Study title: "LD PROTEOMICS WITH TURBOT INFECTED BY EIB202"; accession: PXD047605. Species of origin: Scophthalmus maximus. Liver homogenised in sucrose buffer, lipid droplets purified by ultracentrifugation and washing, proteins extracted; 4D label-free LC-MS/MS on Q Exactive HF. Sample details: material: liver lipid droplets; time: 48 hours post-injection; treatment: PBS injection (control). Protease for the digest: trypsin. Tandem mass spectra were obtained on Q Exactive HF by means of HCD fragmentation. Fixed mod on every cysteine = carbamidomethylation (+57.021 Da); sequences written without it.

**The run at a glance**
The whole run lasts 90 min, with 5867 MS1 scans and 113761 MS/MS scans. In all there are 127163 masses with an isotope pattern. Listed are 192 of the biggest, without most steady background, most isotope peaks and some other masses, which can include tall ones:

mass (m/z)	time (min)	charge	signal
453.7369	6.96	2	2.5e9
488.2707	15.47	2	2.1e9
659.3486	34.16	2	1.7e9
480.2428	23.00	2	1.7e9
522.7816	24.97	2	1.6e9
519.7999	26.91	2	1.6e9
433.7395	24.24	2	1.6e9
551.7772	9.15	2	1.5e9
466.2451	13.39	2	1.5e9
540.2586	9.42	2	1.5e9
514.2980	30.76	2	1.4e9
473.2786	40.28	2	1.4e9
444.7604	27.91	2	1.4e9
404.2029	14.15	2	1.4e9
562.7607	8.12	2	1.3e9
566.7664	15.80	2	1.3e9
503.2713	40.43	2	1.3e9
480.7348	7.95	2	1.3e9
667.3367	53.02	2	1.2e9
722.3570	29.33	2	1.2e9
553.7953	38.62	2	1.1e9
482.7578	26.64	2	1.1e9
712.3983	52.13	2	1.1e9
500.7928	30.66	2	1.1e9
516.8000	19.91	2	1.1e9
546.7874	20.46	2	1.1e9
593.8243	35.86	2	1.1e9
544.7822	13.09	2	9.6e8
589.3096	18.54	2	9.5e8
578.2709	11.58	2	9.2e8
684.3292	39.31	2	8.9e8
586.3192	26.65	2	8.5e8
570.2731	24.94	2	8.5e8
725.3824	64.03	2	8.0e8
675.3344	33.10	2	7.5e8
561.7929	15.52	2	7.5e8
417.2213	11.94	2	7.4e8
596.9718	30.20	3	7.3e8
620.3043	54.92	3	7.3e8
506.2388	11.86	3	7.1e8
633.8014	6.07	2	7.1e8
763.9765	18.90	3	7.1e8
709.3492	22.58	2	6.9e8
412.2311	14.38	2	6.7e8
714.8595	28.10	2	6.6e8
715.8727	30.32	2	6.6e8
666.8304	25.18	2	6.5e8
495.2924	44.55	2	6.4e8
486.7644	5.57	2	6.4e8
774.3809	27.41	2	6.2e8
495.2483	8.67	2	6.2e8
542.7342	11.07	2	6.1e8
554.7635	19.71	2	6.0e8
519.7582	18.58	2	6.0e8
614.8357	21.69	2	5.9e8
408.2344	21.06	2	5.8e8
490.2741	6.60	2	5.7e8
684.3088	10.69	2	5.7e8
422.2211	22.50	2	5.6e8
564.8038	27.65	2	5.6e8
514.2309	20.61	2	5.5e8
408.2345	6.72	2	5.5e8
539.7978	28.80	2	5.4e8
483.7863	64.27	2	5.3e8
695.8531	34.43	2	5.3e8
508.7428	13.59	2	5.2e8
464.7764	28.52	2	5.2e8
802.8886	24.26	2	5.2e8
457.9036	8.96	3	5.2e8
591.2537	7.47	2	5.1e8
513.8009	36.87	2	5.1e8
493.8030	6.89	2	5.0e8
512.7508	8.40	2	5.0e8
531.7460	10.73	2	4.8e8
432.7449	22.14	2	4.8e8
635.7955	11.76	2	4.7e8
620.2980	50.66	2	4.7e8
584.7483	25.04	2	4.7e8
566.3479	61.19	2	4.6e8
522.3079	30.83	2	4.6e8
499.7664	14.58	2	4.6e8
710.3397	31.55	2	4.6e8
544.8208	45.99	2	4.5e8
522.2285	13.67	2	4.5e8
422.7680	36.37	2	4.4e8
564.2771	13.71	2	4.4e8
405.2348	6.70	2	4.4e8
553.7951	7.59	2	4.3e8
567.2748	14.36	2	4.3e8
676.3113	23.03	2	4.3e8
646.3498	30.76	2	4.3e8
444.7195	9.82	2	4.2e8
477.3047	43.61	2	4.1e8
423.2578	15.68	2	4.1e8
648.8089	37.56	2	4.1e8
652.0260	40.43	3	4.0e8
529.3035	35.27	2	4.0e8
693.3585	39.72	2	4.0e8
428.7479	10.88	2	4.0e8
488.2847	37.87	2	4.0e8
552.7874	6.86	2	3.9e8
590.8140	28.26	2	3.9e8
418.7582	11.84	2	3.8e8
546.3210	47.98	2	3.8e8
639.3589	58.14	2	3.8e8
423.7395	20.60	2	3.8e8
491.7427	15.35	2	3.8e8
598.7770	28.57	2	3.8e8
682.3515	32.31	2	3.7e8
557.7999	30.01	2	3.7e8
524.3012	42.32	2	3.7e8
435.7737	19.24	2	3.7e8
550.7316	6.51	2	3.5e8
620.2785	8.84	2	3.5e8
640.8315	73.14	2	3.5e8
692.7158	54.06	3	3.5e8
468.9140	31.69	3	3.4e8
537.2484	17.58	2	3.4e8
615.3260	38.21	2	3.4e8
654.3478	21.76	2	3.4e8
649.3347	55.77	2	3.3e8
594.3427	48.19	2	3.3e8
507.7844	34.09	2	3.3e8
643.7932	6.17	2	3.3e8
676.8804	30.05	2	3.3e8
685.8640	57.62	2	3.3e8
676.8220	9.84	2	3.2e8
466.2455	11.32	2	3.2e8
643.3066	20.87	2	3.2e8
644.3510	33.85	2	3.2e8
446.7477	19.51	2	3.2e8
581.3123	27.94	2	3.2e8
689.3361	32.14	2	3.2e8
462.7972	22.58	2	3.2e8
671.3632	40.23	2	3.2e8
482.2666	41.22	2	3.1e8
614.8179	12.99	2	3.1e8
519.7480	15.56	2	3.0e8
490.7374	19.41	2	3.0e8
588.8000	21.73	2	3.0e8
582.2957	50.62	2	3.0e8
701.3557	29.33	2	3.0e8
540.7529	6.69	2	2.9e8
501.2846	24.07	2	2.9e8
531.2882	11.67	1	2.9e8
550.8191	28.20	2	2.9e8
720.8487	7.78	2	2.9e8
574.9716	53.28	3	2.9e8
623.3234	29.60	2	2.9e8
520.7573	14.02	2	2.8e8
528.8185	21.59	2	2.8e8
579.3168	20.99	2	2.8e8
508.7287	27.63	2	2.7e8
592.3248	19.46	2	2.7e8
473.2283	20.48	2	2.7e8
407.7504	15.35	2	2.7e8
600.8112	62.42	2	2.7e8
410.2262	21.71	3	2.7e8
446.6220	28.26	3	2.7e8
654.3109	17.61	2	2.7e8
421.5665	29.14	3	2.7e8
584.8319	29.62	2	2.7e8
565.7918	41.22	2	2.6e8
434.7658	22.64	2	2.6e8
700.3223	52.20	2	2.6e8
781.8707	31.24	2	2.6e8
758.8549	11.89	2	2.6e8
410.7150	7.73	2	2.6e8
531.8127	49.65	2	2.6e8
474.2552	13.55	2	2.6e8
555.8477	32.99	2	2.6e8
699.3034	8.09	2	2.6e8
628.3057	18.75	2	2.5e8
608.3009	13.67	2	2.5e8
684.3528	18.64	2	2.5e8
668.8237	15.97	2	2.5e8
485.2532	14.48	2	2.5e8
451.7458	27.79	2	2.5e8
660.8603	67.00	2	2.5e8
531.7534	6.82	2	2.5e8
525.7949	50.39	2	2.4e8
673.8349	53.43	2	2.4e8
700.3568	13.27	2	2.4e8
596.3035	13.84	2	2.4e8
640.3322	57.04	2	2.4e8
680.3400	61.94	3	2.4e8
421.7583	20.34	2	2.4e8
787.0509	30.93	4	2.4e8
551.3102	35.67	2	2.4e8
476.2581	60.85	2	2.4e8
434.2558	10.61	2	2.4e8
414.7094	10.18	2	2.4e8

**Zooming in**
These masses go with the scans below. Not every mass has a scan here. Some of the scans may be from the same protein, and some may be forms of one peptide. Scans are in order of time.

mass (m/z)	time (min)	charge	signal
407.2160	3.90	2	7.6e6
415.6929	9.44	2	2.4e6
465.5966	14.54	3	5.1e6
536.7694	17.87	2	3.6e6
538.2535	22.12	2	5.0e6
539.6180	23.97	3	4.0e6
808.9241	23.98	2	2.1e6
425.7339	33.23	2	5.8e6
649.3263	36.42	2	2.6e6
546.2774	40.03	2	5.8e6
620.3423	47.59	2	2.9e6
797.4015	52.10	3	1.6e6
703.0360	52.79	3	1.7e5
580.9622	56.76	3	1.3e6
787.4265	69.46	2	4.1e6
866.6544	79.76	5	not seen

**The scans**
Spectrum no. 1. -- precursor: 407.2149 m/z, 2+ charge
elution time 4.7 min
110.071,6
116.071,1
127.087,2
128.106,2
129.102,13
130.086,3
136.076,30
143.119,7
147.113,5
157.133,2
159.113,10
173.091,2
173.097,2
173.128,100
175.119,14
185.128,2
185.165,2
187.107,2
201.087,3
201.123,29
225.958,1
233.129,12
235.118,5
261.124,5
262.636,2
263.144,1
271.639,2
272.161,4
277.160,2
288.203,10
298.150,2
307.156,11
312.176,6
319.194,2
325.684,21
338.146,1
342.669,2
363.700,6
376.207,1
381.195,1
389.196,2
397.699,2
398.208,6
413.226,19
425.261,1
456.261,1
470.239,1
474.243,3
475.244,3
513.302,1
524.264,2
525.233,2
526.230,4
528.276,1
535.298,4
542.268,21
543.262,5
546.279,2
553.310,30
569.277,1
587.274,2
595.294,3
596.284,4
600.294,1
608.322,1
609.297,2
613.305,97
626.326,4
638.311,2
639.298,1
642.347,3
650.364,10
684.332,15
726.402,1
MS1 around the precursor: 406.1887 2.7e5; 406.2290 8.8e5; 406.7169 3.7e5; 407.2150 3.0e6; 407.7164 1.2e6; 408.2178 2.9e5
Candidates:
#1 SLAETHR [near certain]
Fragment ions: y(1) = 175.119, y(2) = 312.176, y(3) = 413.226, y(4) = 542.268, y(4)(2+) = 271.639, y(5) = 613.305, y(5)(2+) = 307.156, y(6)(2+) = 363.700, b(2) = 201.123, b(3) = 272.161, y(4)-H2O(2+) = 262.636, y(5)-H2O = 595.294, y(5)-NH3 = 596.284, y(5)-H2O(2+) = 298.150, a(2) = 173.128, precursor-H2O(2+) = 398.208, internal LA-CO = 157.133, internal AE-CO = 173.091, internal LA = 185.128, internal AE = 201.087, imm. H = 110.071

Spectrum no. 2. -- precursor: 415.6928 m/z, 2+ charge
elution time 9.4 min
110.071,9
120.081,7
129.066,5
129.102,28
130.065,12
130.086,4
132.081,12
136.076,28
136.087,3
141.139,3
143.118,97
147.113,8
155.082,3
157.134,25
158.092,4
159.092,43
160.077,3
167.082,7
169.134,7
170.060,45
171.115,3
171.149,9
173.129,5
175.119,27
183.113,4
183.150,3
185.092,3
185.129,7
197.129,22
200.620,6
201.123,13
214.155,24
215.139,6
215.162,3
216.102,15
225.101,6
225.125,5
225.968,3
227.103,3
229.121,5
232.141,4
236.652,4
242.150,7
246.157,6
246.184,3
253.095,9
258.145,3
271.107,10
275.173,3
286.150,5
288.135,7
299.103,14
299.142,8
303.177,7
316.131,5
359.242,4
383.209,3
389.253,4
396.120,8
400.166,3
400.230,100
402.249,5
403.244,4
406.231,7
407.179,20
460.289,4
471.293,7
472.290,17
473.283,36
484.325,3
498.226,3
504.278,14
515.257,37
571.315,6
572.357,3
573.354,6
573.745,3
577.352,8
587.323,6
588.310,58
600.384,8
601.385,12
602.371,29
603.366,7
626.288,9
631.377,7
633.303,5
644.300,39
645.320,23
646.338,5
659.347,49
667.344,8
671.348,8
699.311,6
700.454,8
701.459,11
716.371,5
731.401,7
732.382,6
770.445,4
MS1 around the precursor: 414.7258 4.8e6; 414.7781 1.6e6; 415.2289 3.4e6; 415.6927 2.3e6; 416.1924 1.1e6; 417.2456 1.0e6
Candidates:
#1 WEDPAGR [near certain]
Fragment ions: y(1) = 175.119, y(2) = 232.141, y(3) = 303.177, y(4) = 400.230, y(4)(2+) = 200.620, y(5) = 515.257, y(6) = 644.300, b(2) = 316.131, y(1)-NH3 = 158.092, y(3)-NH3 = 286.150, y(4)-NH3 = 383.209, y(5)-NH3 = 498.226, y(6)-H2O = 626.288, a(2) = 288.135, precursor-NH3(2+) = 407.179, imm. W = 159.092

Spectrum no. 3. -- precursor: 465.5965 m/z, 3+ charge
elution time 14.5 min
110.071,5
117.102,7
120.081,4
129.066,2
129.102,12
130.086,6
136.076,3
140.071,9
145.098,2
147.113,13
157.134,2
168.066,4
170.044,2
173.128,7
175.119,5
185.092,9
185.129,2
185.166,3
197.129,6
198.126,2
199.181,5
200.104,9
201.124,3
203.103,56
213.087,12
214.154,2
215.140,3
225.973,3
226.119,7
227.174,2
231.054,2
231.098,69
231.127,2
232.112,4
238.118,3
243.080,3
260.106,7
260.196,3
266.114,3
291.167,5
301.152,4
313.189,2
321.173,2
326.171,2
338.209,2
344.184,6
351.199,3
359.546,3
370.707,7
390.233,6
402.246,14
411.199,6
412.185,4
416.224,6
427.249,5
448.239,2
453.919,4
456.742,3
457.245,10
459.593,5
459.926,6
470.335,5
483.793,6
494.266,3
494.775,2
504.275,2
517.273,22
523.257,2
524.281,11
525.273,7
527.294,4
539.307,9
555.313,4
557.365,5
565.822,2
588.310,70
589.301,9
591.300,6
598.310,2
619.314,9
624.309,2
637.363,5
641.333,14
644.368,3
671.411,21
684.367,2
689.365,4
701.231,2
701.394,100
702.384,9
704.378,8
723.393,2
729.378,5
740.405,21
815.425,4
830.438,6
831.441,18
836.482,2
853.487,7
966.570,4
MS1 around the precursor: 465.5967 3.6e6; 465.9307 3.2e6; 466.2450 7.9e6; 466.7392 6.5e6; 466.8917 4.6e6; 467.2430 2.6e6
Candidates:
#1 QTAQLIVNHVGSK [near certain]
Fragment ions: y(1) = 147.113, y(3) = 291.167, y(4) = 390.233, y(5) = 527.294, y(6) = 641.333, y(6)(2+) = 321.173, y(7) = 740.405, y(7)(2+) = 370.707, y(8) = 853.487, y(8)(2+) = 427.249, y(9) = 966.570, y(9)(2+) = 483.793, b(3) = 301.152, y(1)-H2O = 129.102, y(1)-NH3 = 130.086, y(6)-NH3 = 624.309, y(10)-NH3(2+) = 539.307, b(2)-NH3 = 213.087, b(4)-H2O = 411.199, b(4)-NH3 = 412.185, b(5)-H2O = 524.281, b(5)-NH3 = 525.273, b(6)-H2O = 637.363, b(9)-H2O(2+) = 494.266, precursor-H2O(3+) = 459.593, precursor-NH3(3+) = 459.926, internal AQL = 313.189, imm. H = 110.071
Probable co-eluting peptide: TEIADLNR [z=2] - y(1) = 175.119, b(2) = 231.098, b(3) = 344.184, y(3) = 402.246, y(4) = 517.273, y(5) = 588.310, y(6) = 701.394, y(7) = 830.438

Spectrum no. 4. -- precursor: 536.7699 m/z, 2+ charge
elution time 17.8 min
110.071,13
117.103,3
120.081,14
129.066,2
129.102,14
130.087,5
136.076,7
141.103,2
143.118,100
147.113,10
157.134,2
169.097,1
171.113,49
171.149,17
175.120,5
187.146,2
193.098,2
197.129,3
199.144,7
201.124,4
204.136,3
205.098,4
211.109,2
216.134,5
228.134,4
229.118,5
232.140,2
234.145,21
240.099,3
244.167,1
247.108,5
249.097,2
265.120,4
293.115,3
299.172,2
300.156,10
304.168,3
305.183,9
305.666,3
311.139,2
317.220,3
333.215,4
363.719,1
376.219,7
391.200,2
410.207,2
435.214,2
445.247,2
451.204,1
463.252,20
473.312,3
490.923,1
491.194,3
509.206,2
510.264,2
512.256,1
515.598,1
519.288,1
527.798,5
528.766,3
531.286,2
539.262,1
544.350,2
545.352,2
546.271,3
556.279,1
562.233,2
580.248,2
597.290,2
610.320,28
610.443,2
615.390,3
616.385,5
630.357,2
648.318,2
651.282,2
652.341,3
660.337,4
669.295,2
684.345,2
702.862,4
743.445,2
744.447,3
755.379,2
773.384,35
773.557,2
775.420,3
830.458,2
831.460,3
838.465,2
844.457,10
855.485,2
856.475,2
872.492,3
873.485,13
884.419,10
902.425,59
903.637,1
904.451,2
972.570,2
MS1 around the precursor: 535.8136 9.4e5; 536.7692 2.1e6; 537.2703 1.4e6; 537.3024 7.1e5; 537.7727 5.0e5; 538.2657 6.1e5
Candidates:
#1 AVEYFSAASK [near certain]
Fragment ions: y(1) = 147.113, y(2) = 234.145, y(3) = 305.183, y(4) = 376.219, y(5) = 463.252, y(6) = 610.320, y(6)(2+) = 305.666, y(7) = 773.384, y(8) = 902.425, b(2) = 171.113, b(3) = 300.156, y(1)-H2O = 129.102, y(1)-NH3 = 130.087, y(2)-H2O = 216.134, y(7)-H2O = 755.379, y(8)-H2O = 884.419, a(2) = 143.118, internal VE-CO = 201.124, internal VE-H2O = 211.109, internal VE = 229.118, internal EY-CO = 265.120, internal EY = 293.115, internal YF = 311.139, imm. F = 120.081, imm. Y = 136.076

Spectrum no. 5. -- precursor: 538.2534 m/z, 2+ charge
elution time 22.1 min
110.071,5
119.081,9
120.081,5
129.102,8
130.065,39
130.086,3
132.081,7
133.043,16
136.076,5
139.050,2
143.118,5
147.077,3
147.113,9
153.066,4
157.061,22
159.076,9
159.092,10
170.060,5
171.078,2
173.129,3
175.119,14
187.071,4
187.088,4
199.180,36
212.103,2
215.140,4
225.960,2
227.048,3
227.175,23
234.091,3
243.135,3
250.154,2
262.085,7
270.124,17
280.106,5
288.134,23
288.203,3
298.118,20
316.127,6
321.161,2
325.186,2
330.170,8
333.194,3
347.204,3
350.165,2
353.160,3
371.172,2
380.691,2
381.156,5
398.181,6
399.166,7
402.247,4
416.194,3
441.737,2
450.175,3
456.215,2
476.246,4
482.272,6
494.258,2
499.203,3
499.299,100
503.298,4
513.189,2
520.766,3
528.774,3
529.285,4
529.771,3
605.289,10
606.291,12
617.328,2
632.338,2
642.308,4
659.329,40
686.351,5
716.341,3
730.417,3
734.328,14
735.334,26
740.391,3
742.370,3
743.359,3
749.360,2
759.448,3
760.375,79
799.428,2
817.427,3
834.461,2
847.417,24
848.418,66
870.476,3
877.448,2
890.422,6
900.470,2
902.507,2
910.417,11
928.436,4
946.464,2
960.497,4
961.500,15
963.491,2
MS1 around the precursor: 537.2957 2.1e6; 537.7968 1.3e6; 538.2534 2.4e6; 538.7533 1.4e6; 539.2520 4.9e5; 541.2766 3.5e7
Candidates:
#1 EWTCPNLR [near certain]
Fragment ions: y(1) = 175.119, y(2) = 288.203, y(3) = 402.247, y(4) = 499.299, y(4)(2+) = 250.154, y(5) = 659.329, y(5)(2+) = 330.170, y(6) = 760.375, y(6)(2+) = 380.691, y(7) = 946.464, b(2) = 316.127, y(4)-NH3 = 482.272, y(5)-NH3 = 642.308, y(6)-H2O = 742.370, y(6)-NH3 = 743.359, y(7)-H2O = 928.436, b(2)-H2O = 298.118, b(3)-H2O = 399.166, a(2) = 288.134, internal PNL = 325.186, imm. C(cam) = 133.043, imm. W = 159.092
Probable co-eluting peptide: ILLEEEATR [z=2] - b(2) = 227.175, y(3) = 347.204, y(4) = 476.246, y(5) = 605.289, y(6) = 734.328, y(7) = 847.417, y(8) = 960.497

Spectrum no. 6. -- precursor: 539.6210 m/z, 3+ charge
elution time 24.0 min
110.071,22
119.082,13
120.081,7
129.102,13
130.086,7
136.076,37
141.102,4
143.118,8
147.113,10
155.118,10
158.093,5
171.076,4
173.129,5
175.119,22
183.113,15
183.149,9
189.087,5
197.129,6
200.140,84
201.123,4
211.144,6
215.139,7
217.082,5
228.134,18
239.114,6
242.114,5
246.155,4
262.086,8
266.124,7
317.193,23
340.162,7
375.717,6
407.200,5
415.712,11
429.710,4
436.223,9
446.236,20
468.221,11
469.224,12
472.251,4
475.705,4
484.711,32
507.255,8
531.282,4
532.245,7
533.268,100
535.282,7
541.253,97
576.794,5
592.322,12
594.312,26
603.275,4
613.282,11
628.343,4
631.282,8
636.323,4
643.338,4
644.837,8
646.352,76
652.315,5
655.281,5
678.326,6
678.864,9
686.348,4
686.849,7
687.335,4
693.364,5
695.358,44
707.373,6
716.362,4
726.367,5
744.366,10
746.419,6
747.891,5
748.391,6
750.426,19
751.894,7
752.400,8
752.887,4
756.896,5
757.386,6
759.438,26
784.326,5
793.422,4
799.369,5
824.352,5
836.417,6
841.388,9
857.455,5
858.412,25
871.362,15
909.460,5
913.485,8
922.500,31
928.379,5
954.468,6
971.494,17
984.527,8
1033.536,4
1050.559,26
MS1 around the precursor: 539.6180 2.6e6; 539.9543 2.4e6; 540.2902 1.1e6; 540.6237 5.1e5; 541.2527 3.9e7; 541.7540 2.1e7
Candidates:
#1 NLTTHQYLLSEAAR [very likely]
Fragment ions: y(1) = 175.119, y(2) = 246.155, y(3) = 317.193, y(4) = 446.236, y(5) = 533.268, y(6) = 646.352, y(7) = 759.438, y(8) = 922.500, y(9) = 1050.559, y(10)(2+) = 594.312, y(11)(2+) = 644.837, b(2) = 228.134, b(7) = 858.412, b(7)(2+) = 429.710, b(8) = 971.494, b(12)(2+) = 686.348, y(1)-NH3 = 158.093, y(6)-H2O = 628.343, y(9)-NH3 = 1033.536, y(11)-NH3(2+) = 636.323, y(12)-NH3(2+) = 686.849, b(6)-NH3 = 678.326, b(7)-NH3 = 841.388, b(8)-NH3 = 954.468, a(2) = 200.140, internal LS-CO = 173.129, internal LS-H2O = 183.113, internal SE-CO = 189.087, internal LT-H2O = 197.129, internal LS = 201.123, internal LT = 215.139, internal SE = 217.082, internal TH = 239.114, internal HQ = 266.124, internal TTH = 340.162, internal TTHQ = 468.221, imm. H = 110.071, imm. Y = 136.076

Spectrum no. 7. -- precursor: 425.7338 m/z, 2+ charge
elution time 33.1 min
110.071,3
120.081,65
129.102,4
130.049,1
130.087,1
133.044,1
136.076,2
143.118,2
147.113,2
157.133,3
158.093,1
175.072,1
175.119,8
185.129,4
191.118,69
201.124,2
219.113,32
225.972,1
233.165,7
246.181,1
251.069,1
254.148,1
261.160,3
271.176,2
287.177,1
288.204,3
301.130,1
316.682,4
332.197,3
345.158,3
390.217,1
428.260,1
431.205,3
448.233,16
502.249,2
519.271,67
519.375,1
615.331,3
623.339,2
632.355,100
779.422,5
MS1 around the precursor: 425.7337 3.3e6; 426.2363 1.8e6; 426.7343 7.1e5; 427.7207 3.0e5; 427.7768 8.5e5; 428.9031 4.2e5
Candidates:
#1 AFLACLR [near certain]
Fragment ions: y(1) = 175.119, y(2) = 288.204, y(3) = 448.233, y(4) = 519.271, y(5) = 632.355, y(5)(2+) = 316.682, y(6) = 779.422, y(6)(2+) = 390.217, b(2) = 219.113, b(3) = 332.197, y(1)-NH3 = 158.093, y(2)-NH3 = 271.176, y(3)-NH3 = 431.205, y(4)-NH3 = 502.249, y(5)-NH3 = 615.331, a(2) = 191.118, internal LA-CO = 157.133, internal LA = 185.129, internal FL-CO = 233.165, internal FL = 261.160, internal LAC = 345.158, imm. F = 120.081, imm. C(cam) = 133.044

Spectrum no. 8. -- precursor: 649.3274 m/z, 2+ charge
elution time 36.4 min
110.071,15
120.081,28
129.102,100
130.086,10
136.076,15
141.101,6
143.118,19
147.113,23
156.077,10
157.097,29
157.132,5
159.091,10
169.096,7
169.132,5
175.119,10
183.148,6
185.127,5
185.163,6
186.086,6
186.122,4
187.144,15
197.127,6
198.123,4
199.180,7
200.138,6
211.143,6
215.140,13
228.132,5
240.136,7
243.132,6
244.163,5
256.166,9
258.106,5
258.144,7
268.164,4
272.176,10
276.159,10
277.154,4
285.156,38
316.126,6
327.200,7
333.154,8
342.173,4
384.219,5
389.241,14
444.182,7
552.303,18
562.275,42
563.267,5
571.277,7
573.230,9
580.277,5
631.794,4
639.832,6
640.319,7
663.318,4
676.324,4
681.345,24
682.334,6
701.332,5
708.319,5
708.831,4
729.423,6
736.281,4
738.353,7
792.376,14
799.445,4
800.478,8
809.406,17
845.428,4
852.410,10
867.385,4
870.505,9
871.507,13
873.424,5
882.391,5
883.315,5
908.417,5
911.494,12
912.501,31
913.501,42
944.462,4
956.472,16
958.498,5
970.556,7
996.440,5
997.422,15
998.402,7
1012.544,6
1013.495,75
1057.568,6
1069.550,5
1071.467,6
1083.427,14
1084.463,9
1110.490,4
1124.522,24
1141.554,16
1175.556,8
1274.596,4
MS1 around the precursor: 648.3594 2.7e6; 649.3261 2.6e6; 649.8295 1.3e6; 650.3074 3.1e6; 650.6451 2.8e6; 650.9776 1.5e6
Candidates:
#1 GVQGFQEYLEK [near certain]
Fragment ions: y(1) = 147.113, y(2) = 276.159, y(3) = 389.241, y(4) = 552.303, y(5) = 681.345, y(6) = 809.406, y(7) = 956.472, y(8) = 1013.495, y(9) = 1141.554, y(9)(2+) = 571.277, b(2) = 157.097, b(3) = 285.156, b(4) = 342.173, y(1)-NH3 = 130.086, y(2)-H2O = 258.144, y(6)-NH3 = 792.376, y(9)-NH3 = 1124.522, y(9)-H2O(2+) = 562.275, a(2) = 129.102, precursor-H2O(2+) = 640.319, internal QG = 186.086, internal VQ-CO = 200.138, internal LE-CO = 215.140, internal VQ = 228.132, internal LE = 243.132, internal QE = 258.106, internal YL = 277.154, internal QGF = 333.154, imm. F = 120.081, imm. Y = 136.076

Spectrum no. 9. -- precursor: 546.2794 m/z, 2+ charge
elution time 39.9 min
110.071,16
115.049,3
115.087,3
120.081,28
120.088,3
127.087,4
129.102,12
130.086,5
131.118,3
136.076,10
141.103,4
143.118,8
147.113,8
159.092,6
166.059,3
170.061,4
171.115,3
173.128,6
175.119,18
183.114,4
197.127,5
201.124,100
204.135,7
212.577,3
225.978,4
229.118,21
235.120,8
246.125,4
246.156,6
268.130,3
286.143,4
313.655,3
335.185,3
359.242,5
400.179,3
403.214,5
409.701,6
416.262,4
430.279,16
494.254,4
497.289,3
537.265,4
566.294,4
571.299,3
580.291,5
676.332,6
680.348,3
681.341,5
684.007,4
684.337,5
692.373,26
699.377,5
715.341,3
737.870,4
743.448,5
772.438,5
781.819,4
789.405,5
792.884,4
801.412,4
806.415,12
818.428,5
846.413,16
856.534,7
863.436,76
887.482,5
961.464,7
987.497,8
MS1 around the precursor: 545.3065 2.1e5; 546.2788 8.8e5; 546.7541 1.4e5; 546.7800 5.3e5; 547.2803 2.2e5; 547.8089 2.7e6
Candidates:
#1 DLGNFDAIAR [near certain]
Fragment ions: y(1) = 175.119, y(2) = 246.156, y(3) = 359.242, y(4) = 430.279, y(6) = 692.373, y(7) = 806.415, y(8) = 863.436, b(2) = 229.118, b(3) = 286.143, b(4) = 400.179, b(3)-H2O = 268.130, a(2) = 201.124, precursor-H2O(2+) = 537.265, internal LG-CO = 143.118, internal LG = 171.115, imm. F = 120.081

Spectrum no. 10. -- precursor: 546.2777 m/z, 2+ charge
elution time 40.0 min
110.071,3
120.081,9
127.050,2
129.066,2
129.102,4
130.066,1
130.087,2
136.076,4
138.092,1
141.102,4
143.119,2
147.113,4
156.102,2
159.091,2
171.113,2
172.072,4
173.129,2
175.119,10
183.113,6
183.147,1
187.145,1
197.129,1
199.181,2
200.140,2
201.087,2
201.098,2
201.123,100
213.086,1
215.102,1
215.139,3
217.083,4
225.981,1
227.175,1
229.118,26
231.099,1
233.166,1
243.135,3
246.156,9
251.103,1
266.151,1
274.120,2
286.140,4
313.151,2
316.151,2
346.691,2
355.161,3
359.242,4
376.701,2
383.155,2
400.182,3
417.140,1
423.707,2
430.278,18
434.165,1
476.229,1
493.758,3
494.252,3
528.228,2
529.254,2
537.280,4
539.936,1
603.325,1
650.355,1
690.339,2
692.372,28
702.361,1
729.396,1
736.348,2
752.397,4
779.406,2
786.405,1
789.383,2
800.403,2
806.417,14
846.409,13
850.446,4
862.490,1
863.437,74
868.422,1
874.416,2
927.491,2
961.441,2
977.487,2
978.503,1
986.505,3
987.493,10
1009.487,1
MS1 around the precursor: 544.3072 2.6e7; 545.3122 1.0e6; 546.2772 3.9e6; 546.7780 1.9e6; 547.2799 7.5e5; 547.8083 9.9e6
Same precursor as scan 9 and at about the same time. The peaks in common include that scan's b(4), y(1), y(2), y(3), y(4), y(6), y(7) and y(8).
Candidates:
#1 DLGNFDAIAR [near certain]
Fragment ions: y(1) = 175.119, y(2) = 246.156, y(3) = 359.242, y(4) = 430.278, y(6) = 692.372, y(6)(2+) = 346.691, y(7) = 806.417, y(8) = 863.437, b(2) = 229.118, b(3) = 286.140, b(4) = 400.182, b(8) = 846.409, y(7)-NH3 = 789.383, y(8)-NH3(2+) = 423.707, b(4)-NH3 = 383.155, a(2) = 201.123, precursor-H2O(2+) = 537.280, internal LG-CO = 143.119, internal LG = 171.113, internal GN = 172.072, internal GNFD = 434.165, imm. F = 120.081

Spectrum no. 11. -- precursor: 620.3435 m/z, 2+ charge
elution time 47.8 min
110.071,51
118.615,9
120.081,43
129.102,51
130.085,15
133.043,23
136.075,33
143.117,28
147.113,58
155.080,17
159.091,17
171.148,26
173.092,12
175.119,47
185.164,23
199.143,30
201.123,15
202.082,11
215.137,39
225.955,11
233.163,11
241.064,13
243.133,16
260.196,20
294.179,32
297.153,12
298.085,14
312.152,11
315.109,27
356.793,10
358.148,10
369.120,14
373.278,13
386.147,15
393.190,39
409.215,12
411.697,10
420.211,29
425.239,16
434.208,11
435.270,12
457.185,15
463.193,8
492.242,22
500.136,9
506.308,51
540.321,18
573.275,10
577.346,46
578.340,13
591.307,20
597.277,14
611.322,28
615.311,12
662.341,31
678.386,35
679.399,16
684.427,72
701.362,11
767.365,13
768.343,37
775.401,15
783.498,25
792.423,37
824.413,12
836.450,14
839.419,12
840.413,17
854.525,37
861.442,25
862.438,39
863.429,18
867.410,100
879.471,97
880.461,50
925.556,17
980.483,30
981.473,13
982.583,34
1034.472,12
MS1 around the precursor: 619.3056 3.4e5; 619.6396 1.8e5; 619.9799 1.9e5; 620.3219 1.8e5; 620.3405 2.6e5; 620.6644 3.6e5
Candidates:
#1 CPGAAVPVDLLK [near certain]
Fragment ions: y(1) = 147.113, y(2) = 260.196, y(3) = 373.278, y(6) = 684.427, y(7) = 783.498, y(8) = 854.525, y(9) = 925.556, y(10) = 982.583, y(11)(2+) = 540.321, b(3) = 315.109, b(4) = 386.147, b(5) = 457.185, b(9) = 867.410, b(10) = 980.483, y(1)-H2O = 129.102, y(1)-NH3 = 130.085, a(1) = 133.043, precursor-H2O(2+) = 611.322, internal PGAA = 297.153, internal PVD = 312.152, internal PVDL = 425.239

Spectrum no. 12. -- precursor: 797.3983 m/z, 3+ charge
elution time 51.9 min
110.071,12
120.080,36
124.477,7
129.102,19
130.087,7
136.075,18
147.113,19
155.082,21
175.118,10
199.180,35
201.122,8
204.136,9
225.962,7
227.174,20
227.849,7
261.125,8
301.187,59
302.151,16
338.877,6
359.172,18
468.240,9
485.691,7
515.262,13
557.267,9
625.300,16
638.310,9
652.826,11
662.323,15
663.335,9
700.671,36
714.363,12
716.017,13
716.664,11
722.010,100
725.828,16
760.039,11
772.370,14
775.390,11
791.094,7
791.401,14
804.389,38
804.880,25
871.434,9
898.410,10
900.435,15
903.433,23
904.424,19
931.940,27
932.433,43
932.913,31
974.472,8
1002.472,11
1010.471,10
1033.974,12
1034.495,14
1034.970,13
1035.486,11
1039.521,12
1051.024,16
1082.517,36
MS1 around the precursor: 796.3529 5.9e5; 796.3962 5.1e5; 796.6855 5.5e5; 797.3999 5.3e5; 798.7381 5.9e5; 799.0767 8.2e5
Candidates:
#1 ILPGFGPTPFGGPPGHM[Oxidation]GPMQPGK [toss-up]
#2 ILPGFGPTPFGGPP[Oxidation]GHMGPMQPGK [long shot]
Fragment ions, assuming the first: y(1) = 147.113, y(2) = 204.136, y(3) = 301.187, y(7) = 714.363, y(12)(2+) = 625.300, y(16)(2+) = 804.389, y(18)(2+) = 903.433, y(19)(2+) = 931.940, y(21)(2+) = 1033.974, y(22)(2+) = 1082.517, y(22)(3+) = 722.010, b(2) = 227.174, y(1)-H2O = 129.102, y(1)-NH3 = 130.087, y(18)-CH4SO(2+) = 871.434, a(2) = 199.180, precursor-H2O(3+) = 791.401, internal PGF = 302.151, internal PGFG = 359.172, imm. H = 110.071, imm. F = 120.080

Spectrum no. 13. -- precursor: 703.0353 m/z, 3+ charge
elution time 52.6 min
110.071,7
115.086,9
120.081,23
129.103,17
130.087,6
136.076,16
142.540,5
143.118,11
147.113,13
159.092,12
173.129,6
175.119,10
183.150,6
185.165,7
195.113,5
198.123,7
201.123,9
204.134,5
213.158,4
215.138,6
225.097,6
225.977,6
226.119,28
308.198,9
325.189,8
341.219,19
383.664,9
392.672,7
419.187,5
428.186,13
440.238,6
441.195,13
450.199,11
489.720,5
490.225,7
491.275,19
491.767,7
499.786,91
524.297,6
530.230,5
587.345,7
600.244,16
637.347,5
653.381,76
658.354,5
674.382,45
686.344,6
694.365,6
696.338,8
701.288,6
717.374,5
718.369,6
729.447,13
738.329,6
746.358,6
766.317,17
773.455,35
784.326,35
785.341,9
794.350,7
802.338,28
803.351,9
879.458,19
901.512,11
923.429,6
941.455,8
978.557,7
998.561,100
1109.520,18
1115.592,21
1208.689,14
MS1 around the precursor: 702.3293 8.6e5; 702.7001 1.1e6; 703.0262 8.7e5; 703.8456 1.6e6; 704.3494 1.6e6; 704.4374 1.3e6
Candidates:
#1 SHM[Oxidation]DITTPPLPQVSAEVLR [near certain]
Fragment ions: y(1) = 175.119, y(5) = 587.345, y(6) = 674.382, y(7) = 773.455, y(8) = 901.512, y(9) = 998.561, y(9)(2+) = 499.786, y(11) = 1208.689, y(12)(2+) = 653.381, b(2) = 225.097, b(5) = 600.244, b(6) = 701.288, b(7) = 802.338, b(8)(2+) = 450.199, b(10) = 1109.520, y(9)-NH3(2+) = 491.275, b(7)-H2O = 784.326, b(7)-H2O(2+) = 392.672, b(8)-H2O(2+) = 441.195, b(9)-H2O(2+) = 489.720, internal VL-CO = 185.165, internal PP = 195.113, internal PQ-CO = 198.123, internal VL = 213.158, internal IT = 215.138, internal PQ = 226.119, internal PPL = 308.198, internal PQV = 325.189, imm. H = 110.071, b(9)-H2O(2+) M+1 = 490.225

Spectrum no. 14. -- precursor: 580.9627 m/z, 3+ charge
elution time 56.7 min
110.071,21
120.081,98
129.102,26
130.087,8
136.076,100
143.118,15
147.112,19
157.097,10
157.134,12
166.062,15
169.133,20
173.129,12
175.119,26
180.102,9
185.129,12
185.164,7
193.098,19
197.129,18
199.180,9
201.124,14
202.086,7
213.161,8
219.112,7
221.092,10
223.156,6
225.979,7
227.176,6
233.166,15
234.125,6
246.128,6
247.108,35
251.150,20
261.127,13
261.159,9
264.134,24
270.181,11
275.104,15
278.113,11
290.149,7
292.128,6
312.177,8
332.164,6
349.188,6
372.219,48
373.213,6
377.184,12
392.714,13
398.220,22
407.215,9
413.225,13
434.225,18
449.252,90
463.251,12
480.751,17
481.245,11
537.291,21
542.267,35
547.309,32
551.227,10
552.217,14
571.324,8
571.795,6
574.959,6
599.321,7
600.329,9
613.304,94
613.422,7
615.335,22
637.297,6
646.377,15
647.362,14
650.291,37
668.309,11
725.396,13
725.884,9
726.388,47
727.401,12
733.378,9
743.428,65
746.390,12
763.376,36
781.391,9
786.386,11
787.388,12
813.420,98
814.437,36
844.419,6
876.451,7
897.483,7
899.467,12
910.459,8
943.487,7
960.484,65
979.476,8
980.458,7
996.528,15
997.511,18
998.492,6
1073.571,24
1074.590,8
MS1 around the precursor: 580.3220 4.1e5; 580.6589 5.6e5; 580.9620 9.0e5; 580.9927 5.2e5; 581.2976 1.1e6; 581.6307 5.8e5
Compared with scan 1, this peptide measures about 927.45 Da heavier. Shared peaks include that scan's y(1), y(2), y(3), y(4) and y(5).
Candidates:
#1 QYGYGVLFSLAETHR [near certain]
Fragment ions: y(1) = 175.119, y(2) = 312.177, y(3) = 413.225, y(4) = 542.267, y(5) = 613.304, y(6) = 726.388, y(7) = 813.420, y(7)(2+) = 407.215, y(8) = 960.484, y(8)(2+) = 480.751, y(9) = 1073.571, y(9)(2+) = 537.291, y(11)(2+) = 615.335, b(2) = 292.128, b(6) = 668.309, b(7) = 781.391, b(2)-NH3 = 275.104, b(5)-H2O = 551.227, b(6)-H2O = 650.291, b(7)-H2O = 763.376, a(2) = 264.134, precursor-H2O(3+) = 574.959, internal GV-CO = 129.102, internal GV = 157.097, internal LA-CO = 157.134, internal SL-CO = 173.129, internal LA = 185.129, internal VL-CO = 185.164, internal YG-CO = 193.098, internal SL = 201.124, internal VL = 213.161, internal YG = 221.092, internal LF-CO = 233.166, internal LF = 261.159, internal GVL = 270.181, internal GYG = 278.113, internal GYGV = 377.184, imm. H = 110.071, imm. F = 120.081, imm. Y = 136.076

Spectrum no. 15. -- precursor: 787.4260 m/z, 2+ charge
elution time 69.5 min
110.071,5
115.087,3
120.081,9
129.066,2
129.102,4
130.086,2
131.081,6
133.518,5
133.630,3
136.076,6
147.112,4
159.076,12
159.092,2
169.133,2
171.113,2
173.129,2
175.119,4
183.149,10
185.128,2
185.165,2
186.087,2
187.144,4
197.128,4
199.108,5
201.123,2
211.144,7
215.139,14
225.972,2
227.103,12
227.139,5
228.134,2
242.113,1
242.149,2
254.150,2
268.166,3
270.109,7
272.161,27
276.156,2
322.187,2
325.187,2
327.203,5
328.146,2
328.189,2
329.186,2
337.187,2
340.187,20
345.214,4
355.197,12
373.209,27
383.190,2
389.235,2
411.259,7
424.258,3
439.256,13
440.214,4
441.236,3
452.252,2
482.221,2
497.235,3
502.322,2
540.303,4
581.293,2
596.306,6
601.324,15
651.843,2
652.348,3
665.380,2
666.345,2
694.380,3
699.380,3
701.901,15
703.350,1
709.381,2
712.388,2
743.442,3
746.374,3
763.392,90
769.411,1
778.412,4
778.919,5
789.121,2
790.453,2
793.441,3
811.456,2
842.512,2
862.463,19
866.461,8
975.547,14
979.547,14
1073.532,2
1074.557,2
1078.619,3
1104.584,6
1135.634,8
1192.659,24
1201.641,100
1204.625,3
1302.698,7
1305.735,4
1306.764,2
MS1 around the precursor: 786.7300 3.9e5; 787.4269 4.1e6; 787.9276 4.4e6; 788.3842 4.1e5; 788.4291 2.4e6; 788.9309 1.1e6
Candidates:
#1 SALTPELVPALCFR [near certain]
Fragment ions: y(1) = 175.119, y(2) = 322.187, y(3) = 482.221, y(5) = 666.345, y(6) = 763.392, y(7) = 862.463, y(8) = 975.547, y(9) = 1104.584, y(10) = 1201.641, y(10)(2+) = 601.324, y(11) = 1302.698, y(11)(2+) = 651.843, b(2) = 159.076, b(3) = 272.161, b(4) = 373.209, b(7) = 712.388, b(8) = 811.456, b(10) = 979.547, y(12)-H2O(2+) = 699.380, b(3)-H2O = 254.150, b(4)-H2O = 355.197, b(5)-H2O = 452.252, b(6)-H2O = 581.293, b(7)-H2O = 694.380, b(8)-H2O = 793.441, a(2) = 131.081, a(4) = 345.214, precursor-H2O(2+) = 778.412, precursor-NH3(2+) = 778.919, internal VP-CO = 169.133, internal TP-CO = 171.113, internal AL = 185.128, internal LT-CO = 187.144, internal VP = 197.128, internal TP = 199.108, internal LT = 215.139, internal PE = 227.103, internal VPA = 268.166, internal PEL = 340.187, internal PELV = 439.256, internal LTPE = 441.236, imm. F = 120.081, y(11)(2+) M+1 = 652.348
Probable co-eluting peptide: GDPLGGVISNYLLEK [z=2] - y(1) = 147.112, b(3) = 270.109, y(2) = 276.156, b(4) = 383.190, b(5) = 440.214, b(6) = 497.235, y(4) = 502.322, b(7) = 596.306, y(7) = 866.461, b(11) = 1073.532, y(9) = 1078.619, y(10) = 1135.634, y(11) = 1192.659, y(12) = 1305.735

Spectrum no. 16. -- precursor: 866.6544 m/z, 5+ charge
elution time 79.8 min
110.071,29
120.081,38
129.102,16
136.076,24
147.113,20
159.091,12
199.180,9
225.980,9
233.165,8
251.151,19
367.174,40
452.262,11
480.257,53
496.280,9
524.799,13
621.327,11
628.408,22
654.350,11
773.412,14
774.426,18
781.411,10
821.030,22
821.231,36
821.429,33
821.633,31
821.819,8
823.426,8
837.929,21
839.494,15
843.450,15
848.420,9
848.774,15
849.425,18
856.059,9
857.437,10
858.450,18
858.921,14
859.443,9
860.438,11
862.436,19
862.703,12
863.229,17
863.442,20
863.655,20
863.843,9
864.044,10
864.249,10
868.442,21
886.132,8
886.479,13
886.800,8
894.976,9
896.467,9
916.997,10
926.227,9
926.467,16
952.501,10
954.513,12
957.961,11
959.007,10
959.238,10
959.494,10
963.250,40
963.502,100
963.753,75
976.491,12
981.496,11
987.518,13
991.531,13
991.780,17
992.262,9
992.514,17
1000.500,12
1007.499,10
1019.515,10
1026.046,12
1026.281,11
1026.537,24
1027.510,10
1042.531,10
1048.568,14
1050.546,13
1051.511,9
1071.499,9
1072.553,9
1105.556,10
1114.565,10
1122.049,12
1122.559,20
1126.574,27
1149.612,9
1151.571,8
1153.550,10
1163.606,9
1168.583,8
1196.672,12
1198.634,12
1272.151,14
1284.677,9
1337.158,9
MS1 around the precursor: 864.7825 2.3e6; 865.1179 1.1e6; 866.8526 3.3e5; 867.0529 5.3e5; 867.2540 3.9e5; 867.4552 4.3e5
Candidates:
#1 TQHLPCFAALLGNHILPDEDLAAFHWSLLGPEHPLASLK [very likely]
Fragment ions: y(1) = 147.113, y(6) = 628.408, y(9)(2+) = 496.280, y(10) = 1048.568, y(10)(2+) = 524.799, y(14)(2+) = 774.426, y(18)(2+) = 987.518, y(23)(2+) = 1272.151, y(23)(3+) = 848.420, y(24)(3+) = 886.132, y(28)(3+) = 1026.537, b(3) = 367.174, b(4) = 480.257, b(20)(2+) = 1122.049, y(1)-H2O = 129.102, b(10)-NH3 = 1122.559, a(4) = 452.262, precursor-NH3(5+) = 863.229, imm. H = 110.071, imm. F = 120.081, imm. W = 159.091

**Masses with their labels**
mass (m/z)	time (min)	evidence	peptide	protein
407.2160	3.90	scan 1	SLAETHR	3-hydroxyacyl-CoA dehydrogenase type-2 (A0A6A4STG5)
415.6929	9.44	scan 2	WEDPAGR	3-hydroxyacyl-CoA dehydrogenase type-2 (A0A6A4STG5)
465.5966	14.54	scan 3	QTAQLIVNHVGSK	3-hydroxyacyl-CoA dehydrogenase type-2 (A0A6A4STG5)
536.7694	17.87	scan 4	AVEYFSAASK	3-hydroxyacyl-CoA dehydrogenase type-2 (A0A6A4STG5)
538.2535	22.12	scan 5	EWTCPNLR	3-hydroxyacyl-CoA dehydrogenase type-2 (A0A6A4STG5)
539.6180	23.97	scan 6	NLTTHQYLLSEAAR	3-hydroxyacyl-CoA dehydrogenase type-2 (A0A6A4STG5)
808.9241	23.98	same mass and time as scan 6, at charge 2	NLTTHQYLLSEAAR	3-hydroxyacyl-CoA dehydrogenase type-2 (A0A6A4STG5)
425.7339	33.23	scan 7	AFLACLR	3-hydroxyacyl-CoA dehydrogenase type-2 (A0A6A4STG5)
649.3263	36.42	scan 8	GVQGFQEYLEK	3-hydroxyacyl-CoA dehydrogenase type-2 (A0A6A4STG5)
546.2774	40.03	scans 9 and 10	DLGNFDAIAR	3-hydroxyacyl-CoA dehydrogenase type-2 (A0A6A4STG5)
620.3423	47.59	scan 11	CPGAAVPVDLLK	3-hydroxyacyl-CoA dehydrogenase type-2 (A0A6A4STG5)
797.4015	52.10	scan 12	ILPGFGPTPFGGPPGHM[Oxidation]GPMQPGK (site uncertain)	3-hydroxyacyl-CoA dehydrogenase type-2 (A0A6A4STG5)
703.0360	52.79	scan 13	SHM[Oxidation]DITTPPLPQVSAEVLR	3-hydroxyacyl-CoA dehydrogenase type-2 (A0A6A4STG5)
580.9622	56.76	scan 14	QYGYGVLFSLAETHR	3-hydroxyacyl-CoA dehydrogenase type-2 (A0A6A4STG5)
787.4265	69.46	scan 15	SALTPELVPALCFR	3-hydroxyacyl-CoA dehydrogenase type-2 (A0A6A4STG5)
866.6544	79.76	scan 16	TQHLPCFAALLGNHILPDEDLAAFHWSLLGPEHPLASLK	3-hydroxyacyl-CoA dehydrogenase type-2 (A0A6A4STG5)

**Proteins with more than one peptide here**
- Scans 1, 2, 3, 4, 5, 6, 7, 8, 9, 10, 11, 12, 13, 14, 15 and 16: 15 peptides of 3-hydroxyacyl-CoA dehydrogenase type-2 (F2P81_011301, A0A6A4STG5). These scans cover residues 74-84, 86-97, 209-221, 303-316, 322-360, 387-396, 416-425, 437-460, 563-569, 597-615, 665-679, 709-730 and 747-753 of its 1294 residues.